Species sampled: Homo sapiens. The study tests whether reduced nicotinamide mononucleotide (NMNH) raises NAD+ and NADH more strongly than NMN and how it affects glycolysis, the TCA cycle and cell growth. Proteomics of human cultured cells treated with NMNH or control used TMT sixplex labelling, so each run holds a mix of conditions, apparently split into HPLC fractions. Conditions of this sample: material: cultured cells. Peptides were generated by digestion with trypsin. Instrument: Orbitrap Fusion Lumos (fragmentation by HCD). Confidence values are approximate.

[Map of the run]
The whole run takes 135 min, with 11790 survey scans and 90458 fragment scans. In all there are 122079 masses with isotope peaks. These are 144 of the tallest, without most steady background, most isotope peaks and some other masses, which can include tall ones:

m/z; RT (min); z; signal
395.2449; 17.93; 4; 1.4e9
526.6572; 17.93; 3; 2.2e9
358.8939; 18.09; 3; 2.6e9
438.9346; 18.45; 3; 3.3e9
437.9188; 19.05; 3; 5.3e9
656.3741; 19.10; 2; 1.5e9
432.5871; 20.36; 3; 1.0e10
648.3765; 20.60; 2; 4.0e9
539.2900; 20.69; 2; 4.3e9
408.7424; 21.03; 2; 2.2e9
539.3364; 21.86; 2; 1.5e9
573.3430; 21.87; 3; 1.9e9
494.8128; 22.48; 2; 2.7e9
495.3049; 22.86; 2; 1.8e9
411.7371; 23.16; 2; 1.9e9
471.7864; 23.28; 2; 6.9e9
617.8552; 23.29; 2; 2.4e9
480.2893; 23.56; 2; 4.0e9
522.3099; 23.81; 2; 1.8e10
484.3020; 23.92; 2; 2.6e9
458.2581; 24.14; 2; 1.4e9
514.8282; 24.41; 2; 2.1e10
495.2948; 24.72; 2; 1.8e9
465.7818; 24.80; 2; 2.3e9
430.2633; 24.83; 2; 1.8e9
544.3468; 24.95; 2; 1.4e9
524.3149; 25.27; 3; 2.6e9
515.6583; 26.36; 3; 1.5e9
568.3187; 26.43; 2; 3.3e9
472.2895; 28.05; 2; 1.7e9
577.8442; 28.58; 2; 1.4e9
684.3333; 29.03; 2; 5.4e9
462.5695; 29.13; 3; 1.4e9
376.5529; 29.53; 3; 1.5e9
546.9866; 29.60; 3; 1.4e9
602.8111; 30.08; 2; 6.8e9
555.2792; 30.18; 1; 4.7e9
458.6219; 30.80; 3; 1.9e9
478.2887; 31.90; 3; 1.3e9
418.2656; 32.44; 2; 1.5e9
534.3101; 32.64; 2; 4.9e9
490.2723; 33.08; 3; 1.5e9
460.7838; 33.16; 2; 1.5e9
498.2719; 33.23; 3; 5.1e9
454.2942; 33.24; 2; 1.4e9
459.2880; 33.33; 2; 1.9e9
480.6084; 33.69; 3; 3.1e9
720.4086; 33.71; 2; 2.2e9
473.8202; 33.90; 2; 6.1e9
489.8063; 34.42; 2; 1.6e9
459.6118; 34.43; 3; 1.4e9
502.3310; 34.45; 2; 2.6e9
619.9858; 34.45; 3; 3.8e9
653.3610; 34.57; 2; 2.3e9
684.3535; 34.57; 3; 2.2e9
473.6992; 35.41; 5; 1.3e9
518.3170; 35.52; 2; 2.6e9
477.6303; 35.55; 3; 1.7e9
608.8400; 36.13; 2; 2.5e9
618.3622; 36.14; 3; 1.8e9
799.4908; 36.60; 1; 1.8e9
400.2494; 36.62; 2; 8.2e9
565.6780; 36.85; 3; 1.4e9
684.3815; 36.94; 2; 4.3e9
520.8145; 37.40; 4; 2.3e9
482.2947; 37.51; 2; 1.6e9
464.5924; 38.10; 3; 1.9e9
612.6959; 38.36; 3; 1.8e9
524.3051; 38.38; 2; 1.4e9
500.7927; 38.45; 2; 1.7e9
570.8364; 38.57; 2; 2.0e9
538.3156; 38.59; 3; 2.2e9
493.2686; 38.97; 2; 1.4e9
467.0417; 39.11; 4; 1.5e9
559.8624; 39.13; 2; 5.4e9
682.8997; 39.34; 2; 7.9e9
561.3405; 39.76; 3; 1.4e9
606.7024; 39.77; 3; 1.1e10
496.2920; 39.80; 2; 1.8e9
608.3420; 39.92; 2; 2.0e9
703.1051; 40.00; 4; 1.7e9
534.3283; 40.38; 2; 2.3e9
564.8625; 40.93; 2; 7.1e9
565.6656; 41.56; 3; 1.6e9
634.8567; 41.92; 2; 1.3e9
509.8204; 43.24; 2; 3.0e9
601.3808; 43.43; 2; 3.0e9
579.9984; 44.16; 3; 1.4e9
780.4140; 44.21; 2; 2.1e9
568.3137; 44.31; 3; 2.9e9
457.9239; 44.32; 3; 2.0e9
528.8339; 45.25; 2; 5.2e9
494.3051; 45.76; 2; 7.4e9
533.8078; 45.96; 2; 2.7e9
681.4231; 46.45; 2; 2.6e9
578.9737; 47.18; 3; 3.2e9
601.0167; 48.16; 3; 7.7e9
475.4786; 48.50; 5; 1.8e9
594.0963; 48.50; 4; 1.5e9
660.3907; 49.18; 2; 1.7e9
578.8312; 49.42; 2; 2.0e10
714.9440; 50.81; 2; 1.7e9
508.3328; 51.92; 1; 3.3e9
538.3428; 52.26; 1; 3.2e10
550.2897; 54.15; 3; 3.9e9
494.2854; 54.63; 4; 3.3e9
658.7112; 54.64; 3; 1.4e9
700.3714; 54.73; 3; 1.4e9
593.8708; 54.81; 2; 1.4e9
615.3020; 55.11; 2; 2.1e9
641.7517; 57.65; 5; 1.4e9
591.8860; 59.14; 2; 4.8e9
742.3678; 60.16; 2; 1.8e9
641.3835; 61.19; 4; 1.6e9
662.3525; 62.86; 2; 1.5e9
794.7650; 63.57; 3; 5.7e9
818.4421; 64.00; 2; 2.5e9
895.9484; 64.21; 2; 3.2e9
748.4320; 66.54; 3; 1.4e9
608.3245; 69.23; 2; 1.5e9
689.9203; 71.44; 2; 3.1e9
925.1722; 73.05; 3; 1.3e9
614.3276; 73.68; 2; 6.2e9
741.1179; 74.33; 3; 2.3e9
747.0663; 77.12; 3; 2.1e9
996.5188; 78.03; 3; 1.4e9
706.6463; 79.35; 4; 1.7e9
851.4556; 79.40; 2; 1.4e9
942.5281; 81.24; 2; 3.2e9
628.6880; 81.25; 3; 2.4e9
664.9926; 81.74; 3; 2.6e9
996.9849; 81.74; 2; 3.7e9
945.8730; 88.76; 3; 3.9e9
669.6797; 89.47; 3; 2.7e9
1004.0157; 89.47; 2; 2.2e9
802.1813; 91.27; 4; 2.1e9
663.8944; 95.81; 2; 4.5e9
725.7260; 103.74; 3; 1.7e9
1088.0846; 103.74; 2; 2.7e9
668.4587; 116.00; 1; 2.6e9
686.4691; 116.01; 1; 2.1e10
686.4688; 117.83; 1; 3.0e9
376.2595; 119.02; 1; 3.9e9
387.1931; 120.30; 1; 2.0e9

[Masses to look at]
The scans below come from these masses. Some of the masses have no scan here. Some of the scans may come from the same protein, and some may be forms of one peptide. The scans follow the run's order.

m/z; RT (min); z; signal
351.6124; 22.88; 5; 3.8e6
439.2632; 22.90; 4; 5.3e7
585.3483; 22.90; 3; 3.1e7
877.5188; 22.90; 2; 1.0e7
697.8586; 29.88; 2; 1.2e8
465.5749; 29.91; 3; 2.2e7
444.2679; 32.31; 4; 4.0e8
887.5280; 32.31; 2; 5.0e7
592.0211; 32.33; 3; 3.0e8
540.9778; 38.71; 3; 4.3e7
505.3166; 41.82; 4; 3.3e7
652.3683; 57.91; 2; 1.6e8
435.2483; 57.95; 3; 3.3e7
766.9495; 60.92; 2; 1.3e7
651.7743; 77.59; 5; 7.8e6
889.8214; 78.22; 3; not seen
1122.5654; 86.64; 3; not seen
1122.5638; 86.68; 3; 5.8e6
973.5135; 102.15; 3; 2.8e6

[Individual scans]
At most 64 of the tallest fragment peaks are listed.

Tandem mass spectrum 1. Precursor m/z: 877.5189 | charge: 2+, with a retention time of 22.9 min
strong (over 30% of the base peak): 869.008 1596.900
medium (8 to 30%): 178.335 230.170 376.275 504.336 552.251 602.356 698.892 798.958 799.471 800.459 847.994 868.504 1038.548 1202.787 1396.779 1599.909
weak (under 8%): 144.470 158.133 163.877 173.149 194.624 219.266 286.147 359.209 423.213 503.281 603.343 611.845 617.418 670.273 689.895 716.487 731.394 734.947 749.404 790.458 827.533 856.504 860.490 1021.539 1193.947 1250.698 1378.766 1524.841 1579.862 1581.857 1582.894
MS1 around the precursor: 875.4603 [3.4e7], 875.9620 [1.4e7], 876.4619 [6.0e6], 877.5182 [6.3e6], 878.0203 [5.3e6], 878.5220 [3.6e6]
Assigned peaks: 376.275 (y1), 504.336 (y2), 617.418 (y3), 716.487 (y4), 1202.787 (y6), 734.947 (y8^2), 799.471 (y9^2), 286.147 (b2), 423.213 (b3), 552.251 (b4), 1038.548 (b6), 1250.698 (b8), 1378.766 (b9), 689.895 (b9^2), 827.533 (y5-H2O), 790.458 (y9-H2O^2), 1021.539 (b6-NH3), 868.504 (parent-H2O^2), 869.008 (parent-NH3^2), 230.170 (tag ion)
Leading candidate: REHEK[TMT6plex]EVLQK[TMT6plex] - 0.99
Protein: Stathmin (STMN1, P16949)

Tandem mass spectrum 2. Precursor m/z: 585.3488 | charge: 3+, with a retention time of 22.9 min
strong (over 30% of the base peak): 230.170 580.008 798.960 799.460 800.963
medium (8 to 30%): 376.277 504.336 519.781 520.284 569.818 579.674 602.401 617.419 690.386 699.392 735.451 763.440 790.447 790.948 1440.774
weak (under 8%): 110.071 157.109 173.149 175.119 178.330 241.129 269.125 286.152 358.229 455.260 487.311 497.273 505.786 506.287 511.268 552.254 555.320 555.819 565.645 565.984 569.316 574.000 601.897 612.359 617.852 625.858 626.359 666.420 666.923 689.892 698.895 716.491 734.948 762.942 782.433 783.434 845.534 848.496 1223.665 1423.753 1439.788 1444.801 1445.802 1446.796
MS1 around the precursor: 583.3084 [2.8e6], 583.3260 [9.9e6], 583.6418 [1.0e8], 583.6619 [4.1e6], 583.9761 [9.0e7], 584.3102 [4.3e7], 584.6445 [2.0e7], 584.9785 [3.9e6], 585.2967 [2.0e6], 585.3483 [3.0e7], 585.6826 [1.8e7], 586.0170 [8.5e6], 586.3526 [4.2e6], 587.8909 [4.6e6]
Same neutral mass as scan 1, in a different charge state and at about the same time. Shared peaks include scan 1's b2, b4, b9^2, y1, y2, y3, y4 and y8^2.
Assigned peaks: 376.277 (y1), 504.336 (y2), 617.419 (y3), 716.491 (y4), 845.534 (y5), 601.897 (y6^2), 666.420 (y7^2), 734.948 (y8^2), 286.152 (b2), 552.254 (b4), 455.260 (b5^2), 519.781 (b6^2), 569.316 (b7^2), 625.858 (b8^2), 689.892 (b9^2), 487.311 (y2-NH3), 269.125 (b2-NH3), 511.268 (b6-NH3^2), 579.674 (parent-NH3^3), 110.071 (imm. H), 230.170 (tag ion), 520.284 (b6^2 iso1), 569.818 (b7^2 iso1), 626.359 (b8^2 iso1), 735.451 (y8^2 iso1)
Leading candidate: REHEK[TMT6plex]EVLQK[TMT6plex] - 0.99
Protein: Stathmin (STMN1, P16949)

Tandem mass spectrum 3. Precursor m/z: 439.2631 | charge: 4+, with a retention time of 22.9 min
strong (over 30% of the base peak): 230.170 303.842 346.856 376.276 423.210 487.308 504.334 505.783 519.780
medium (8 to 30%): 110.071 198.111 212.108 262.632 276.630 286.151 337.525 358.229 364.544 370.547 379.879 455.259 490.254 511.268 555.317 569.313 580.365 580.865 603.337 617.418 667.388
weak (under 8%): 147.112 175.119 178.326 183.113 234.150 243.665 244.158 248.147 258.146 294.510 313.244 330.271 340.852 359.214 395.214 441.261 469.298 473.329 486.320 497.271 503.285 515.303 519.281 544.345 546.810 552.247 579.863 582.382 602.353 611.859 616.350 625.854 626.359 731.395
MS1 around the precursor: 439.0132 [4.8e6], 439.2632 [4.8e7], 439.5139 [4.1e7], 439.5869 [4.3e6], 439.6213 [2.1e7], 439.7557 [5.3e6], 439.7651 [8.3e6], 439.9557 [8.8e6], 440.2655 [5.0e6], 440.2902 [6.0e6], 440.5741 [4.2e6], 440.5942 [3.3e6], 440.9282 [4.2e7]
The same neutral mass as scan 1, in a different charge state and at about the same time. Shared peaks include that scan's b2, b3, b4, y1, y2 and y3.
Assigned peaks: 376.276 (y1), 504.334 (y2), 617.418 (y3), 286.151 (b2), 423.210 (b3), 212.108 (b3^2), 552.247 (b4), 276.630 (b4^2), 455.259 (b5^2), 303.842 (b5^3), 519.780 (b6^2), 346.856 (b6^3), 569.313 (b7^2), 379.879 (b7^3), 625.854 (b8^2), 486.320 (y2-H2O), 487.308 (y2-NH3), 244.158 (y2-NH3^2), 511.268 (b6-NH3^2), 395.214 (a3), 616.350 (internal-EK[TMT6plex]E), 110.071 (imm. H), 230.170 (tag ion), 626.359 (b8^2 iso1)
Leading candidate: REHEK[TMT6plex]EVLQK[TMT6plex] - 0.99
Protein: Stathmin (STMN1, P16949)

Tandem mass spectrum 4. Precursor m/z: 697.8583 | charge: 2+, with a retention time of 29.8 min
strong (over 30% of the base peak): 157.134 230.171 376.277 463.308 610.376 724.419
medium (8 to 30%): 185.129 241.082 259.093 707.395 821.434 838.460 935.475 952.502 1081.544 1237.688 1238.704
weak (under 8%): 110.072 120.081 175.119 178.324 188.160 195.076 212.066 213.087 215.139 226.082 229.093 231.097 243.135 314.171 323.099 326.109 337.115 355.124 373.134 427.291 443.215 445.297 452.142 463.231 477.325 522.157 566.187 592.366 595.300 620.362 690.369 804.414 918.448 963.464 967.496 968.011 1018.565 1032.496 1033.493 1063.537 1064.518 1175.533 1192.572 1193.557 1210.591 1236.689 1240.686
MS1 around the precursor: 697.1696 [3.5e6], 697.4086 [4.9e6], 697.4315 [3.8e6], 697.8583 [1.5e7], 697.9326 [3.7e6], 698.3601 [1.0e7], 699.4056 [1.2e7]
Assigned peaks: 376.277 (y1), 463.308 (y2), 610.376 (y3), 724.419 (y4), 838.460 (y5), 952.502 (y6), 1081.544 (y7), 1210.591 (y8), 185.129 (b2), 314.171 (b3), 443.215 (b4), 445.297 (y2-H2O), 592.366 (y3-H2O), 707.395 (y4-NH3), 821.434 (y5-NH3), 935.475 (y6-NH3), 1063.537 (y7-H2O), 1064.518 (y7-NH3), 1192.572 (y8-H2O), 1193.557 (y8-NH3), 157.134 (a2), 215.139 (internal-IE-CO), 229.093 (internal-NN), 231.097 (internal-EE-CO), 241.082 (internal-EE-H2O), 243.135 (internal-IE), 259.093 (internal-EE), 355.124 (internal-EEN-H2O), 373.134 (internal-EEN), 120.081 (imm. F), 230.171 (tag ion)
Leading candidate: AIEENNNFSK[TMT6plex] - 0.75 / ALEENNNFSK[TMT6plex] - 0.25
Protein: Stathmin (STMN1, P16949) (or a close relative)

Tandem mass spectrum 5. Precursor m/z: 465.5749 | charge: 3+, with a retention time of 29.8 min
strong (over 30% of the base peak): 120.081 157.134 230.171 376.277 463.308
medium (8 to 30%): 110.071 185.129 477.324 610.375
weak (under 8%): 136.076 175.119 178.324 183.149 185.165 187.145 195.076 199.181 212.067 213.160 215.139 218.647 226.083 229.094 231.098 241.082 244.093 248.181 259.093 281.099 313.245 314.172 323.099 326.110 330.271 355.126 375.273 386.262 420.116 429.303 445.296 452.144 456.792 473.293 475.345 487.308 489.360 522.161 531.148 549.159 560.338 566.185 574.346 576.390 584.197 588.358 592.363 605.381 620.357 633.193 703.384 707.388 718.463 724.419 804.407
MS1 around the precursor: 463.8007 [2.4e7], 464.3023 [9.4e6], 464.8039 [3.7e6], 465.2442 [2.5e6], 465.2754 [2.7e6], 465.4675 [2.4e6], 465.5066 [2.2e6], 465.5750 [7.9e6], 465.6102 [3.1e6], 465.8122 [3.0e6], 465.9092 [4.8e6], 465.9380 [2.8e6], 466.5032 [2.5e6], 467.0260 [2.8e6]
Assigned peaks: 376.277 (y1), 463.308 (y2), 610.375 (y3), 724.419 (y4), 185.129 (b2), 314.172 (b3), 445.296 (y2-H2O), 592.363 (y3-H2O), 707.388 (y4-NH3), 157.134 (a2), 226.083 (internal-EN-H2O), 229.094 (internal-NN), 231.098 (internal-EE-CO), 241.082 (internal-EE-H2O), 244.093 (internal-EN), 259.093 (internal-EE), 120.081 (imm. F), 230.171 (tag ion)
Leading candidate: AIEENNNFSK[TMT6plex] - 0.75 / ALEENNNFSK[TMT6plex] - 0.25
Protein: Stathmin (STMN1, P16949) (or a close relative)

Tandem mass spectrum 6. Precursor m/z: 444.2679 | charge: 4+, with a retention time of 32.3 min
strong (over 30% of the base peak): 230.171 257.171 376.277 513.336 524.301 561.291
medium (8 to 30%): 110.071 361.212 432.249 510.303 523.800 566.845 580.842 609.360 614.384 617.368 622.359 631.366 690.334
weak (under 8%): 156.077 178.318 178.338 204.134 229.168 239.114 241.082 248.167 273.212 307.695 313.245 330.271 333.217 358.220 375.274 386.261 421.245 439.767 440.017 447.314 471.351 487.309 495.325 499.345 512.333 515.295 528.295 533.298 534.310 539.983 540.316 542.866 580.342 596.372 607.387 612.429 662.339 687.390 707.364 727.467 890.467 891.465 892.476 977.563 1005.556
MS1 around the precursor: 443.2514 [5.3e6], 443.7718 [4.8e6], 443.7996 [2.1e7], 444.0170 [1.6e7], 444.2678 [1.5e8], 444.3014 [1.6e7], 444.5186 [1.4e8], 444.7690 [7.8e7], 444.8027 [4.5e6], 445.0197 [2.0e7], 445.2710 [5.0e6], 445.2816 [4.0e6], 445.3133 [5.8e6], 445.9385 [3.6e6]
Assigned peaks: 376.277 (y1), 513.336 (y2), 257.171 (y2^2), 614.384 (y3), 307.695 (y3^2), 727.467 (y4), 542.866 (y5^2), 607.387 (y6^2), 361.212 (b1), 432.249 (b2), 561.291 (b3), 690.334 (b4), 524.301 (b5^2), 580.842 (b6^2), 631.366 (b7^2), 495.325 (y2-H2O), 596.372 (y3-H2O), 515.295 (b5-H2O^2), 622.359 (b7-H2O^2), 333.217 (a1), 533.298 (a3), 662.339 (a4), 439.767 (parent-H2O^4), 239.114 (internal-TH), 471.351 (internal-K[TMT6plex]L), 487.309 (internal-EK[TMT6plex]), 687.390 (internal-AEEK[TMT6plex]), 110.071 (imm. H), 230.171 (tag ion), 440.017 (parent-H2O^4 iso1)
Leading candidate: [TMT6plex]-MAEEK[TMT6plex]LTHK[TMT6plex] - 0.99
Protein: Stathmin (STMN1, P16949)

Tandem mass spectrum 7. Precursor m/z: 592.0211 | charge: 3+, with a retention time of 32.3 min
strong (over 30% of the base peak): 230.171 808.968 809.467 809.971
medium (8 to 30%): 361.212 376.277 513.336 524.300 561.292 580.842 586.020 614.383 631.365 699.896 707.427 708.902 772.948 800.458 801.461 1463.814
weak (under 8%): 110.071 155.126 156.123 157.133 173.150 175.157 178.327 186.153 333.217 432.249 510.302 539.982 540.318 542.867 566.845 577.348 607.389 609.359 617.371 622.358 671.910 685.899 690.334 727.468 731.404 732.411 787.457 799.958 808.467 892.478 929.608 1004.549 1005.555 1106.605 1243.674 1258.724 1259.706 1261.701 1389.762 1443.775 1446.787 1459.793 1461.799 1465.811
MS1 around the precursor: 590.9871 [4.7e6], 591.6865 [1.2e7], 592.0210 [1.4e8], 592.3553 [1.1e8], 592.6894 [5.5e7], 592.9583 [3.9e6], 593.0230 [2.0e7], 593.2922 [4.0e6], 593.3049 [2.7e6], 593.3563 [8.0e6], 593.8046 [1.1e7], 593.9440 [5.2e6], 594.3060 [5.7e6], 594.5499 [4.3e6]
Same neutral mass as scan 6, at another charge and at about the same time. The peaks in common include that scan's b6^2, b7^2, y1, y2, y3, y4, y5^2 and y6^2.
Assigned peaks: 376.277 (y1), 513.336 (y2), 614.383 (y3), 727.468 (y4), 542.867 (y5^2), 607.389 (y6^2), 671.910 (y7^2), 707.427 (y8^2), 361.212 (b1), 432.249 (b2), 561.292 (b3), 690.334 (b4), 524.300 (b5^2), 580.842 (b6^2), 631.365 (b7^2), 699.896 (b8^2), 622.358 (b7-H2O^2), 333.217 (a1), 586.020 (parent-H2O^3), 110.071 (imm. H), 230.171 (tag ion)
Leading candidate: [TMT6plex]-MAEEK[TMT6plex]LTHK[TMT6plex] - 0.99
Protein: Stathmin (STMN1, P16949)

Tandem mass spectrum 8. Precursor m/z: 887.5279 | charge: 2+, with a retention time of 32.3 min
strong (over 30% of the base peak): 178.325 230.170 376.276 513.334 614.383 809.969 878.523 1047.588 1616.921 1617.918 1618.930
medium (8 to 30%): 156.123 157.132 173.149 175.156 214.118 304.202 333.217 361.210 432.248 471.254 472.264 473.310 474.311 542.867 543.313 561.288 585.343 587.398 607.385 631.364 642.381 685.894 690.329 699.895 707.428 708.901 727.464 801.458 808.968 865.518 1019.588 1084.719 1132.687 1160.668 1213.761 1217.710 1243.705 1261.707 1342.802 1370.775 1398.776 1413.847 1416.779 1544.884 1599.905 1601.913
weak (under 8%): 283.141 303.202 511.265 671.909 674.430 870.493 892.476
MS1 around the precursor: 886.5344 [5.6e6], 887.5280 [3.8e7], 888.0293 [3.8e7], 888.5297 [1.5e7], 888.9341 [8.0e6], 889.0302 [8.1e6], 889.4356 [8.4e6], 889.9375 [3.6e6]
The same neutral mass as scan 7, in a different charge state and at about the same time. Recurring here: scan 7's y1, y2, y3, y4, y5^2, y6^2, y7^2 and y8^2.
Assigned peaks: 376.276 (y1), 513.334 (y2), 614.383 (y3), 727.464 (y4), 1084.719 (y5), 542.867 (y5^2), 1213.761 (y6), 607.385 (y6^2), 1342.802 (y7), 671.909 (y7^2), 1413.847 (y8), 707.428 (y8^2), 361.210 (b1), 432.248 (b2), 561.288 (b3), 690.329 (b4), 1047.588 (b5), 1160.668 (b6), 1261.707 (b7), 631.364 (b7^2), 1398.776 (b8), 699.895 (b8^2), 1243.705 (b7-H2O), 333.217 (a1), 1019.588 (a5), 1370.775 (a8), 878.523 (parent-H2O^2), 230.170 (tag ion)
Leading candidate: [TMT6plex]-MAEEK[TMT6plex]LTHK[TMT6plex] - 0.99
Protein: Stathmin (STMN1, P16949)

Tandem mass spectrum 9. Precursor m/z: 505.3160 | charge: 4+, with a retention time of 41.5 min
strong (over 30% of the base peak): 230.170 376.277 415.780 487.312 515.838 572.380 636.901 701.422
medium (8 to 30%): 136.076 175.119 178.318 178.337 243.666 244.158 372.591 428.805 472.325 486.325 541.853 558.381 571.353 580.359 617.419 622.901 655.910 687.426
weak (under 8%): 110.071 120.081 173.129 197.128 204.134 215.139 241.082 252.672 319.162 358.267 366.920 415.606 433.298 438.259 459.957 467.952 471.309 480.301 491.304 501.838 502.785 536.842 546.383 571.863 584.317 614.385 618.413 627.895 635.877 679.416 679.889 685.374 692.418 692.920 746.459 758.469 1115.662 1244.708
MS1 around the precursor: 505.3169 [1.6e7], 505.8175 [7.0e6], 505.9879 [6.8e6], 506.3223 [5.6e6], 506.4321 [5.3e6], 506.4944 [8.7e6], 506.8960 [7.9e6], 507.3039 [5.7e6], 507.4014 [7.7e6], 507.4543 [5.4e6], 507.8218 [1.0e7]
Assigned peaks: 376.277 (y1), 252.672 (y2^2), 617.419 (y3), 746.459 (y4), 438.259 (y5^2), 358.267 (b1), 415.780 (b3^2), 472.325 (b4^2), 515.838 (b5^2), 572.380 (b6^2), 636.901 (b7^2), 701.422 (b8^2), 467.952 (b8^3), 486.325 (y2-H2O), 487.312 (y2-NH3), 244.158 (y2-NH3^2), 627.895 (b7-H2O^2), 692.418 (b8-H2O^2), 230.170 (tag ion), 692.920 (b8-H2O^2 iso1)
Leading candidate: [TMT6plex]-KK[TMT6plex]DLSLEEIQK[TMT6plex] - 0.95
Protein: Stathmin (STMN1, P16949) (or a close relative)

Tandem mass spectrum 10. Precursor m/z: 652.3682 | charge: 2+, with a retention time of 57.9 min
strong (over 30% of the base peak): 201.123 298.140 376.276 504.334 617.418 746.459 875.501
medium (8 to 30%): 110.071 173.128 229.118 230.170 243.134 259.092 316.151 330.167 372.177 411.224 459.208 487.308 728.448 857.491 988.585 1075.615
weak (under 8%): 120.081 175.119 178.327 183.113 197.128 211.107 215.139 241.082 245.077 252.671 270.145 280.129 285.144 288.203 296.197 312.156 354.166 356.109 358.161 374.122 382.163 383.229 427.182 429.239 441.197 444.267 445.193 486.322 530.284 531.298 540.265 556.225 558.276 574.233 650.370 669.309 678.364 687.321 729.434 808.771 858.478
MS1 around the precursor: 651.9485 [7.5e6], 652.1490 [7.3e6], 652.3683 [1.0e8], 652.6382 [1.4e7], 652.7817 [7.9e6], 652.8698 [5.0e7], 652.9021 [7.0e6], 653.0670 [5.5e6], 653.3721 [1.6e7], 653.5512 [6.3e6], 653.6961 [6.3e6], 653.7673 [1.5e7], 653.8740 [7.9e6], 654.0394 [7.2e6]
Relative to scan 9, the neutral mass is about 714.51 Da lighter. The peaks in common include that scan's y1, y3 and y4.
Assigned peaks: 376.276 (y1), 504.334 (y2), 617.418 (y3), 746.459 (y4), 875.501 (y5), 988.585 (y6), 1075.615 (y7), 229.118 (b2), 316.151 (b3), 429.239 (b4), 558.276 (b5), 687.321 (b6), 486.322 (y2-H2O), 487.308 (y2-NH3), 728.448 (y4-H2O), 729.434 (y4-NH3), 857.491 (y5-H2O), 858.478 (y5-NH3), 211.107 (b2-H2O), 298.140 (b3-H2O), 411.224 (b4-H2O), 540.265 (b5-H2O), 669.309 (b6-H2O), 201.123 (a2), 530.284 (a5), 215.139 (internal-LE-CO), 241.082 (internal-EE-H2O), 243.134 (internal-LE), 259.092 (internal-EE), 312.156 (internal-SLE-H2O), 330.167 (internal-SLE), 354.166 (internal-LEE-H2O), 372.177 (internal-LEE), 459.208 (internal-SLEE), 230.170 (tag ion)
Leading candidate: DLSLEEIQK[TMT6plex] - 0.99
Protein: Stathmin (STMN1, P16949) (or a close relative)

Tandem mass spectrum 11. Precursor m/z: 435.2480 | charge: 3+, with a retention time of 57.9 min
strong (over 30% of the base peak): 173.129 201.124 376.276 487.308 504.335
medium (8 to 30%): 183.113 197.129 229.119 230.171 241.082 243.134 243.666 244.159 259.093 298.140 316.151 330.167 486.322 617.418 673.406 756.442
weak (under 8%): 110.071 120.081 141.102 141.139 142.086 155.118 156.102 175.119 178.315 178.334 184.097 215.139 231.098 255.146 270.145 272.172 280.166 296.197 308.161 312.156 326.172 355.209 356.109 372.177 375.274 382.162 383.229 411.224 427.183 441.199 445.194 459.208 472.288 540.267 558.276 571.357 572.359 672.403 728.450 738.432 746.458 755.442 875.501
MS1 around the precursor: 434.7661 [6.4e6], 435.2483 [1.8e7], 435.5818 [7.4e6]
The same neutral mass as scan 10, at another charge and at about the same time. Shared peaks include that scan's b2, b3, b5, y1, y2, y3, y4 and y5.
Assigned peaks: 376.276 (y1), 504.335 (y2), 617.418 (y3), 746.458 (y4), 875.501 (y5), 229.119 (b2), 316.151 (b3), 558.276 (b5), 486.322 (y2-H2O), 487.308 (y2-NH3), 244.159 (y2-NH3^2), 728.450 (y4-H2O), 298.140 (b3-H2O), 411.224 (b4-H2O), 540.267 (b5-H2O), 201.124 (a2), 215.139 (internal-LE-CO), 231.098 (internal-EE-CO), 241.082 (internal-EE-H2O), 243.134 (internal-LE), 259.093 (internal-EE), 312.156 (internal-SLE-H2O), 330.167 (internal-SLE), 372.177 (internal-LEE), 459.208 (internal-SLEE), 230.171 (tag ion)
Leading candidate: DLSLEEIQK[TMT6plex] - 0.99
Protein: Stathmin (STMN1, P16949) (or a close relative)

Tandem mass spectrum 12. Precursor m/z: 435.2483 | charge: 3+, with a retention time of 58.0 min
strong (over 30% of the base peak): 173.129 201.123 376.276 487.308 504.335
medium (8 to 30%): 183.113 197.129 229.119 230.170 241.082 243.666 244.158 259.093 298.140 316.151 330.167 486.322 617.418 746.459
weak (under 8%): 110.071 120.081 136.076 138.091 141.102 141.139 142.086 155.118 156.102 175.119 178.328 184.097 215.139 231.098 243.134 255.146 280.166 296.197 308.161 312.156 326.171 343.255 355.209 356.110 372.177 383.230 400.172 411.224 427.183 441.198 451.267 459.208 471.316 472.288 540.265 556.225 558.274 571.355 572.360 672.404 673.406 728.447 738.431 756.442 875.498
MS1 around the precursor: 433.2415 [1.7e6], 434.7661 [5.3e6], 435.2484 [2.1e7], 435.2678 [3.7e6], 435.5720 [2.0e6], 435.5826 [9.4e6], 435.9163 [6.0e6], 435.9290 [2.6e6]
The same precursor as scan 11 and at about the same time. The peaks in common include scan 11's b2, b3, b5, y1, y2, y3, y4 and y5.
Assigned peaks: 376.276 (y1), 504.335 (y2), 617.418 (y3), 746.459 (y4), 875.498 (y5), 229.119 (b2), 316.151 (b3), 558.274 (b5), 486.322 (y2-H2O), 487.308 (y2-NH3), 244.158 (y2-NH3^2), 728.447 (y4-H2O), 298.140 (b3-H2O), 411.224 (b4-H2O), 540.265 (b5-H2O), 201.123 (a2), 215.139 (internal-LE-CO), 231.098 (internal-EE-CO), 241.082 (internal-EE-H2O), 243.134 (internal-LE), 259.093 (internal-EE), 312.156 (internal-SLE-H2O), 330.167 (internal-SLE), 372.177 (internal-LEE), 459.208 (internal-SLEE), 230.170 (tag ion)
Leading candidate: DLSLEEIQK[TMT6plex] - 0.99
Protein: Stathmin (STMN1, P16949) (or a close relative)

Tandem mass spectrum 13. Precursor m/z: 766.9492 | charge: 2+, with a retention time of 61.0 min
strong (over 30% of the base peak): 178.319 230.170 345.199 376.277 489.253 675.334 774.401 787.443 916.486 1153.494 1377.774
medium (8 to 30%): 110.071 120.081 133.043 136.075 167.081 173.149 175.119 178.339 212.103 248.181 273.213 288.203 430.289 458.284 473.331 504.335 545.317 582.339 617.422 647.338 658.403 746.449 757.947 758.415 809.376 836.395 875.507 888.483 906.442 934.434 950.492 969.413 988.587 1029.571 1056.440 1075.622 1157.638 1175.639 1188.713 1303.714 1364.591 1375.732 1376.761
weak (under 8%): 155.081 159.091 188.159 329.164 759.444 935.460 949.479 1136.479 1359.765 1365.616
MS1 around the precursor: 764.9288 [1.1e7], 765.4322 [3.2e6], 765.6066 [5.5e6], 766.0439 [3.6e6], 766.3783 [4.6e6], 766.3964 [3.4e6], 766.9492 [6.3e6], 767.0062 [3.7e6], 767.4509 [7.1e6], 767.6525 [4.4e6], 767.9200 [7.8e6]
Relative to scan 12, the neutral mass is about 229.16 Da heavier. Shared peaks include that scan's y1, y2, y3 and y5. Shifted by that mass: scan 12's b2 to 458.284, b3 to 545.317, b5 to 787.443.
Assigned peaks: 376.277 (y1), 504.335 (y2), 617.422 (y3), 875.507 (y5), 988.587 (y6), 1075.622 (y7), 1188.713 (y8), 345.199 (b1), 458.284 (b2), 545.317 (b3), 658.403 (b4), 787.443 (b5), 916.486 (b6), 1029.571 (b7), 1157.638 (b8), 430.289 (a2), 759.444 (a5), 757.947 (parent-H2O^2), 230.170 (tag ion)
Leading candidate: [TMT6plex]-DLSLEEIQK[TMT6plex] - 0.99
Protein: Stathmin (STMN1, P16949) (or a close relative)

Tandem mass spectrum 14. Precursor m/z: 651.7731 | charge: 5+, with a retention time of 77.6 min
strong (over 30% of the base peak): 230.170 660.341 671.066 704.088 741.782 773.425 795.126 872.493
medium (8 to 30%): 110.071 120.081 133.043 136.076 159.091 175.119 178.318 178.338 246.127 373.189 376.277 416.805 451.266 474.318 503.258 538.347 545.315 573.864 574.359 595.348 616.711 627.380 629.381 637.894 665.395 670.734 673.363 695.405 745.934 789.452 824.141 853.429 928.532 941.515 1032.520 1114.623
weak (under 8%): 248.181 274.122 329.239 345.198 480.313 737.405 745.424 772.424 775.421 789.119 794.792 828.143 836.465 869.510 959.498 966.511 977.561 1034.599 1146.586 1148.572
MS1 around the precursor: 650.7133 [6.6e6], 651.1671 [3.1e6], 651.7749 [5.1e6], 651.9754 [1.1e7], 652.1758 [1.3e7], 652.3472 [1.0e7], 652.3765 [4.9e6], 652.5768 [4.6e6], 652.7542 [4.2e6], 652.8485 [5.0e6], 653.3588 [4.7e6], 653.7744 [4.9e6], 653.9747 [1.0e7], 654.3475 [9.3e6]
Assigned peaks: 376.277 (y1), 416.805 (y3^2), 474.318 (y4^2), 538.347 (y5^2), 573.864 (y6^2), 637.894 (y7^2), 695.405 (y8^2), 745.934 (y9^2), 616.711 (y10^3), 671.066 (y11^3), 704.088 (y12^3), 741.782 (y13^3), 795.126 (y14^3), 828.143 (y15^3), 329.239 (b1), 545.315 (b3), 660.341 (b4), 773.425 (b5), 872.493 (b6), 1032.520 (b7), 629.381 (y7-NH3^2), 246.127 (internal-C[Carbamidomethyl]L-CO), 274.122 (internal-C[Carbamidomethyl]L), 373.189 (internal-LVC[Carbamidomethyl]), 737.405 (internal-YK[TMT6plex]TD), 133.043 (imm. C(cam)), 136.076 (imm. Y), 230.170 (tag ion)
Leading candidate: [TMT6plex]-VTDDLVC[Carbamidomethyl]LVYK[TMT6plex]TDQAQDVK[TMT6plex]K[TMT6plex] - 0.99
Protein: Signal recognition particle 9 kDa protein (SRP9, P49458)

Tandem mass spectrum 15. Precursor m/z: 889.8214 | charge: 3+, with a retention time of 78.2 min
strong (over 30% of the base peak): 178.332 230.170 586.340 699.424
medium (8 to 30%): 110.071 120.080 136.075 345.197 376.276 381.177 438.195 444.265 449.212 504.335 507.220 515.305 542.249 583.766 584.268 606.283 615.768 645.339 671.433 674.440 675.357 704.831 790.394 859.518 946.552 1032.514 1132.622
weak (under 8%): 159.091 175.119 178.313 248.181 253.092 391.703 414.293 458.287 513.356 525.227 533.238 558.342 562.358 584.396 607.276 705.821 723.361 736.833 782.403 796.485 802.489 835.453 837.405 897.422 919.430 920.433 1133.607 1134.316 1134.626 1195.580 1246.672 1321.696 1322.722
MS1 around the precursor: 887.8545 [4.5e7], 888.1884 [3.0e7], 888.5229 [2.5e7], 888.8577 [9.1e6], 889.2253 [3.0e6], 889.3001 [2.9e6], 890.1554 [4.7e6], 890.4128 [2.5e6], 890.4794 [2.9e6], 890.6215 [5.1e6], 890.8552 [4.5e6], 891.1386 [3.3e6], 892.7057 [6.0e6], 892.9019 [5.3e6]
Assigned peaks: 376.276 (y1), 504.335 (y2), 674.440 (y4), 802.489 (y5), 859.518 (y6), 946.552 (y7), 1132.622 (y8), 1246.672 (y9), 444.265 (b2), 515.305 (b3), 586.340 (b4), 699.424 (b5), 796.485 (b6), 1322.722 (b12), 558.342 (a4), 671.433 (a5), 381.177 (internal-PPGE), 438.195 (internal-PPGEG), 525.227 (internal-PPGEGS), 159.091 (imm. W), 230.170 (tag ion)
Leading candidate: [TMT6plex]-VDAALPPGEGSVVNWSGQGLQK[TMT6plex] - 0.99
Protein: Centrosomal protein of 97 kDa (CEP97, Q8IW35)

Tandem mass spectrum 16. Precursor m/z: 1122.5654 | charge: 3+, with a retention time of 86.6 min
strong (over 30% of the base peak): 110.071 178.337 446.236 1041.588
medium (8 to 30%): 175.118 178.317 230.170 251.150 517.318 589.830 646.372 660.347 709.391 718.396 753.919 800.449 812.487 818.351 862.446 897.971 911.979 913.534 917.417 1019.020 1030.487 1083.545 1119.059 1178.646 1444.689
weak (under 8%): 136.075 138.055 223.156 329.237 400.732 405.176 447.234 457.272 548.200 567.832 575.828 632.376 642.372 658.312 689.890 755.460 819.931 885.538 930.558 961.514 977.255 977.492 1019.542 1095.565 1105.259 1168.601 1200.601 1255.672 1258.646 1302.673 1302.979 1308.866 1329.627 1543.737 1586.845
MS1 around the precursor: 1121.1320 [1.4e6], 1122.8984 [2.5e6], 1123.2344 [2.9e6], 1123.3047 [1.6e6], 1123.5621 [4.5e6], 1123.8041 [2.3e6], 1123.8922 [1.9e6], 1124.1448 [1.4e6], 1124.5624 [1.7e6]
Assigned peaks: 175.118 (y1), 446.236 (y4), 658.312 (y6), 818.351 (y7), 917.417 (y8), 1030.487 (y9), 1200.601 (y11), 1329.627 (y12), 1444.689 (y13), 1543.737 (y14), 329.237 (b1), 517.318 (b3), 800.449 (b5), 913.534 (b6), 1041.588 (b7), 1178.646 (b8), 589.830 (b8^2), 646.372 (b9^2), 689.890 (b10^2), 718.396 (b11^2), 753.919 (b12^2), 862.446 (b14^2), 911.979 (b15^2), 961.514 (b16^2), 1019.020 (b17^2), 1083.545 (b18^2), 1119.059 (b19^2), 1168.601 (b20^2), 709.391 (b11-H2O^2), 885.538 (a6), 223.156 (internal-HL-CO), 251.150 (internal-HL), 110.071 (imm. H), 230.170 (tag ion)
Leading candidate: [TMT6plex]-VSTPWLQHLSGAC[Carbamidomethyl]GVVDEAVLVC[Carbamidomethyl]PDPSSR - 0.99
Protein: ER membrane protein complex subunit 1 (EMC1, Q8N766)

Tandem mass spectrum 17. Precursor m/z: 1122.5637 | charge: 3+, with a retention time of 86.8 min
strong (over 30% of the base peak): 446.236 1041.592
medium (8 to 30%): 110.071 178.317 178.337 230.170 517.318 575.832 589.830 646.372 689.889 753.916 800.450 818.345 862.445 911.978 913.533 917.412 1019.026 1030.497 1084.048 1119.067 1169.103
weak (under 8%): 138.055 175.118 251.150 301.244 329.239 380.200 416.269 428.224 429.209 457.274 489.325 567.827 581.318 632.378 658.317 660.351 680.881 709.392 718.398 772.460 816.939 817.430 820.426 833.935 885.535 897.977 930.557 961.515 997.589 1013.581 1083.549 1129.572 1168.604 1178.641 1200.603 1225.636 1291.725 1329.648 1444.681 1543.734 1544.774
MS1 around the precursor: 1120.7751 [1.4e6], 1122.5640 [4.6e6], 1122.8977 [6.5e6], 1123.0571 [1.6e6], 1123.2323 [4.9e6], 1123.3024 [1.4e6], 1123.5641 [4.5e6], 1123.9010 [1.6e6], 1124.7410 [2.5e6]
Same precursor as scan 16 and at about the same time. Shared peaks include that scan's y6, y7, y8, y9, y11, y12, y13 and y14.
Assigned peaks: 175.118 (y1), 446.236 (y4), 658.317 (y6), 818.345 (y7), 917.412 (y8), 1030.497 (y9), 1129.572 (y10), 1200.603 (y11), 1329.648 (y12), 1444.681 (y13), 1543.734 (y14), 329.239 (b1), 416.269 (b2), 517.318 (b3), 800.450 (b5), 913.533 (b6), 1041.592 (b7), 1178.641 (b8), 589.830 (b8^2), 1291.725 (b9), 646.372 (b9^2), 689.889 (b10^2), 718.398 (b11^2), 753.916 (b12^2), 833.935 (b13^2), 862.445 (b14^2), 911.978 (b15^2), 961.515 (b16^2), 1019.026 (b17^2), 1083.549 (b18^2), 1119.067 (b19^2), 1168.604 (b20^2), 428.224 (y4-H2O), 429.209 (y4-NH3), 581.318 (b8-NH3^2), 680.881 (b10-H2O^2), 709.392 (b11-H2O^2), 301.244 (a1), 489.325 (a3), 772.460 (a5), 885.535 (a6), 251.150 (internal-HL), 110.071 (imm. H), 230.170 (tag ion), 1084.048 (b18^2 iso1), 1169.103 (b20^2 iso1)
Leading candidate: [TMT6plex]-VSTPWLQHLSGAC[Carbamidomethyl]GVVDEAVLVC[Carbamidomethyl]PDPSSR - 0.99
Protein: ER membrane protein complex subunit 1 (EMC1, Q8N766)

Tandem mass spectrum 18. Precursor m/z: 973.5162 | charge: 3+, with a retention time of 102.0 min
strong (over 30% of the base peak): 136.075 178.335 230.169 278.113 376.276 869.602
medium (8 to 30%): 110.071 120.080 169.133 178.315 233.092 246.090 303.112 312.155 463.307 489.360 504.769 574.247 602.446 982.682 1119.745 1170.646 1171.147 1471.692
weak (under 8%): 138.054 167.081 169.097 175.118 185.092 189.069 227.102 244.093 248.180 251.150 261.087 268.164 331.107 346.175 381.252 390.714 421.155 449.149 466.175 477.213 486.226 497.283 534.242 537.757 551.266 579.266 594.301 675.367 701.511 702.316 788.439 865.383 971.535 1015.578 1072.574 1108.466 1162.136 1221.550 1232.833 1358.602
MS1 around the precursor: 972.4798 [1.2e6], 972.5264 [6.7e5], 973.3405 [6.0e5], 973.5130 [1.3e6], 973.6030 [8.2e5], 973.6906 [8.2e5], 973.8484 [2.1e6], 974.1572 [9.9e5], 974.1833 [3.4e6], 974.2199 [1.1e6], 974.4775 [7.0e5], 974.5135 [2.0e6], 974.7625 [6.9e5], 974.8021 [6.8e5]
Assigned peaks: 376.276 (y1), 489.360 (y2), 602.446 (y3), 701.511 (y4), 869.602 (y6), 982.682 (y7), 1119.745 (y8), 1232.833 (y9), 1072.574 (y16^2), 1170.646 (y18^2), 278.113 (b2), 466.175 (b4), 1162.136 (y18-NH3^2), 261.087 (b2-NH3), 449.149 (b4-NH3), 169.097 (internal-PA), 189.069 (internal-MG), 244.093 (internal-DQ), 246.090 (internal-NM), 251.150 (internal-LH), 268.164 (internal-GLP), 303.112 (internal-NMG), 312.155 (internal-PVD), 381.252 (internal-LPAV), 574.247 (internal-PVDFD), 110.071 (imm. H), 120.080 (imm. F), 136.075 (imm. Y), 230.169 (tag ion), 1171.147 (y18^2 iso1)
Leading candidate: YNMGLPVDFDQYNELHLPAVILK[TMT6plex] - 0.99
Protein: Rho GTPase-activating protein 1 (ARHGAP1, Q07960)

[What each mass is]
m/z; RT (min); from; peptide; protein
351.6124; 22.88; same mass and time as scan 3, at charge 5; REHEK[TMT6plex]EVLQK[TMT6plex]; STMN1
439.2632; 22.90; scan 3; REHEK[TMT6plex]EVLQK[TMT6plex]; STMN1
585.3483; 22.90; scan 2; REHEK[TMT6plex]EVLQK[TMT6plex]; STMN1
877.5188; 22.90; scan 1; REHEK[TMT6plex]EVLQK[TMT6plex]; STMN1
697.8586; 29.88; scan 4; AIEENNNFSK[TMT6plex] (I or L uncertain); STMN1 (or a close relative)
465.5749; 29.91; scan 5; AIEENNNFSK[TMT6plex] (I or L uncertain); STMN1 (or a close relative)
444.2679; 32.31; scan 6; [TMT6plex]-MAEEK[TMT6plex]LTHK[TMT6plex]; STMN1
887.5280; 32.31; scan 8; [TMT6plex]-MAEEK[TMT6plex]LTHK[TMT6plex]; STMN1
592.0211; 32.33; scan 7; [TMT6plex]-MAEEK[TMT6plex]LTHK[TMT6plex]; STMN1
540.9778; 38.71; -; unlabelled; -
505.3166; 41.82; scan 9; [TMT6plex]-KK[TMT6plex]DLSLEEIQK[TMT6plex]; STMN1 (or a close relative)
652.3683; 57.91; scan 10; DLSLEEIQK[TMT6plex]; STMN1 (or a close relative)
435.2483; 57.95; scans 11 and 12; DLSLEEIQK[TMT6plex]; STMN1 (or a close relative)
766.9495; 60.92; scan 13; [TMT6plex]-DLSLEEIQK[TMT6plex]; STMN1 (or a close relative)
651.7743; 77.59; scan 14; [TMT6plex]-VTDDLVC[Carbamidomethyl]LVYK[TMT6plex]TDQAQDVK[TMT6plex]K[TMT6plex]; SRP9
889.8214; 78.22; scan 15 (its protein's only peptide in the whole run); [TMT6plex]-VDAALPPGEGSVVNWSGQGLQK[TMT6plex]; CEP97 (rests on one peptide)
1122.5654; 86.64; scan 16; [TMT6plex]-VSTPWLQHLSGAC[Carbamidomethyl]GVVDEAVLVC[Carbamidomethyl]PDPSSR; EMC1
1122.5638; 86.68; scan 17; [TMT6plex]-VSTPWLQHLSGAC[Carbamidomethyl]GVVDEAVLVC[Carbamidomethyl]PDPSSR; EMC1
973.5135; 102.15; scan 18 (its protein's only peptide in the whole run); YNMGLPVDFDQYNELHLPAVILK[TMT6plex]; ARHGAP1 (rests on one peptide)

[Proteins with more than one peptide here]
- Scans 1, 2, 3, 4, 5, 6, 7, 8, 9, 10, 11, 12 and 13: 5 peptides of Stathmin (STMN1, P16949). These scans cover residues 42-52 and 76-104 of its 149 residues. 3 of the peptides could also come from a close relative.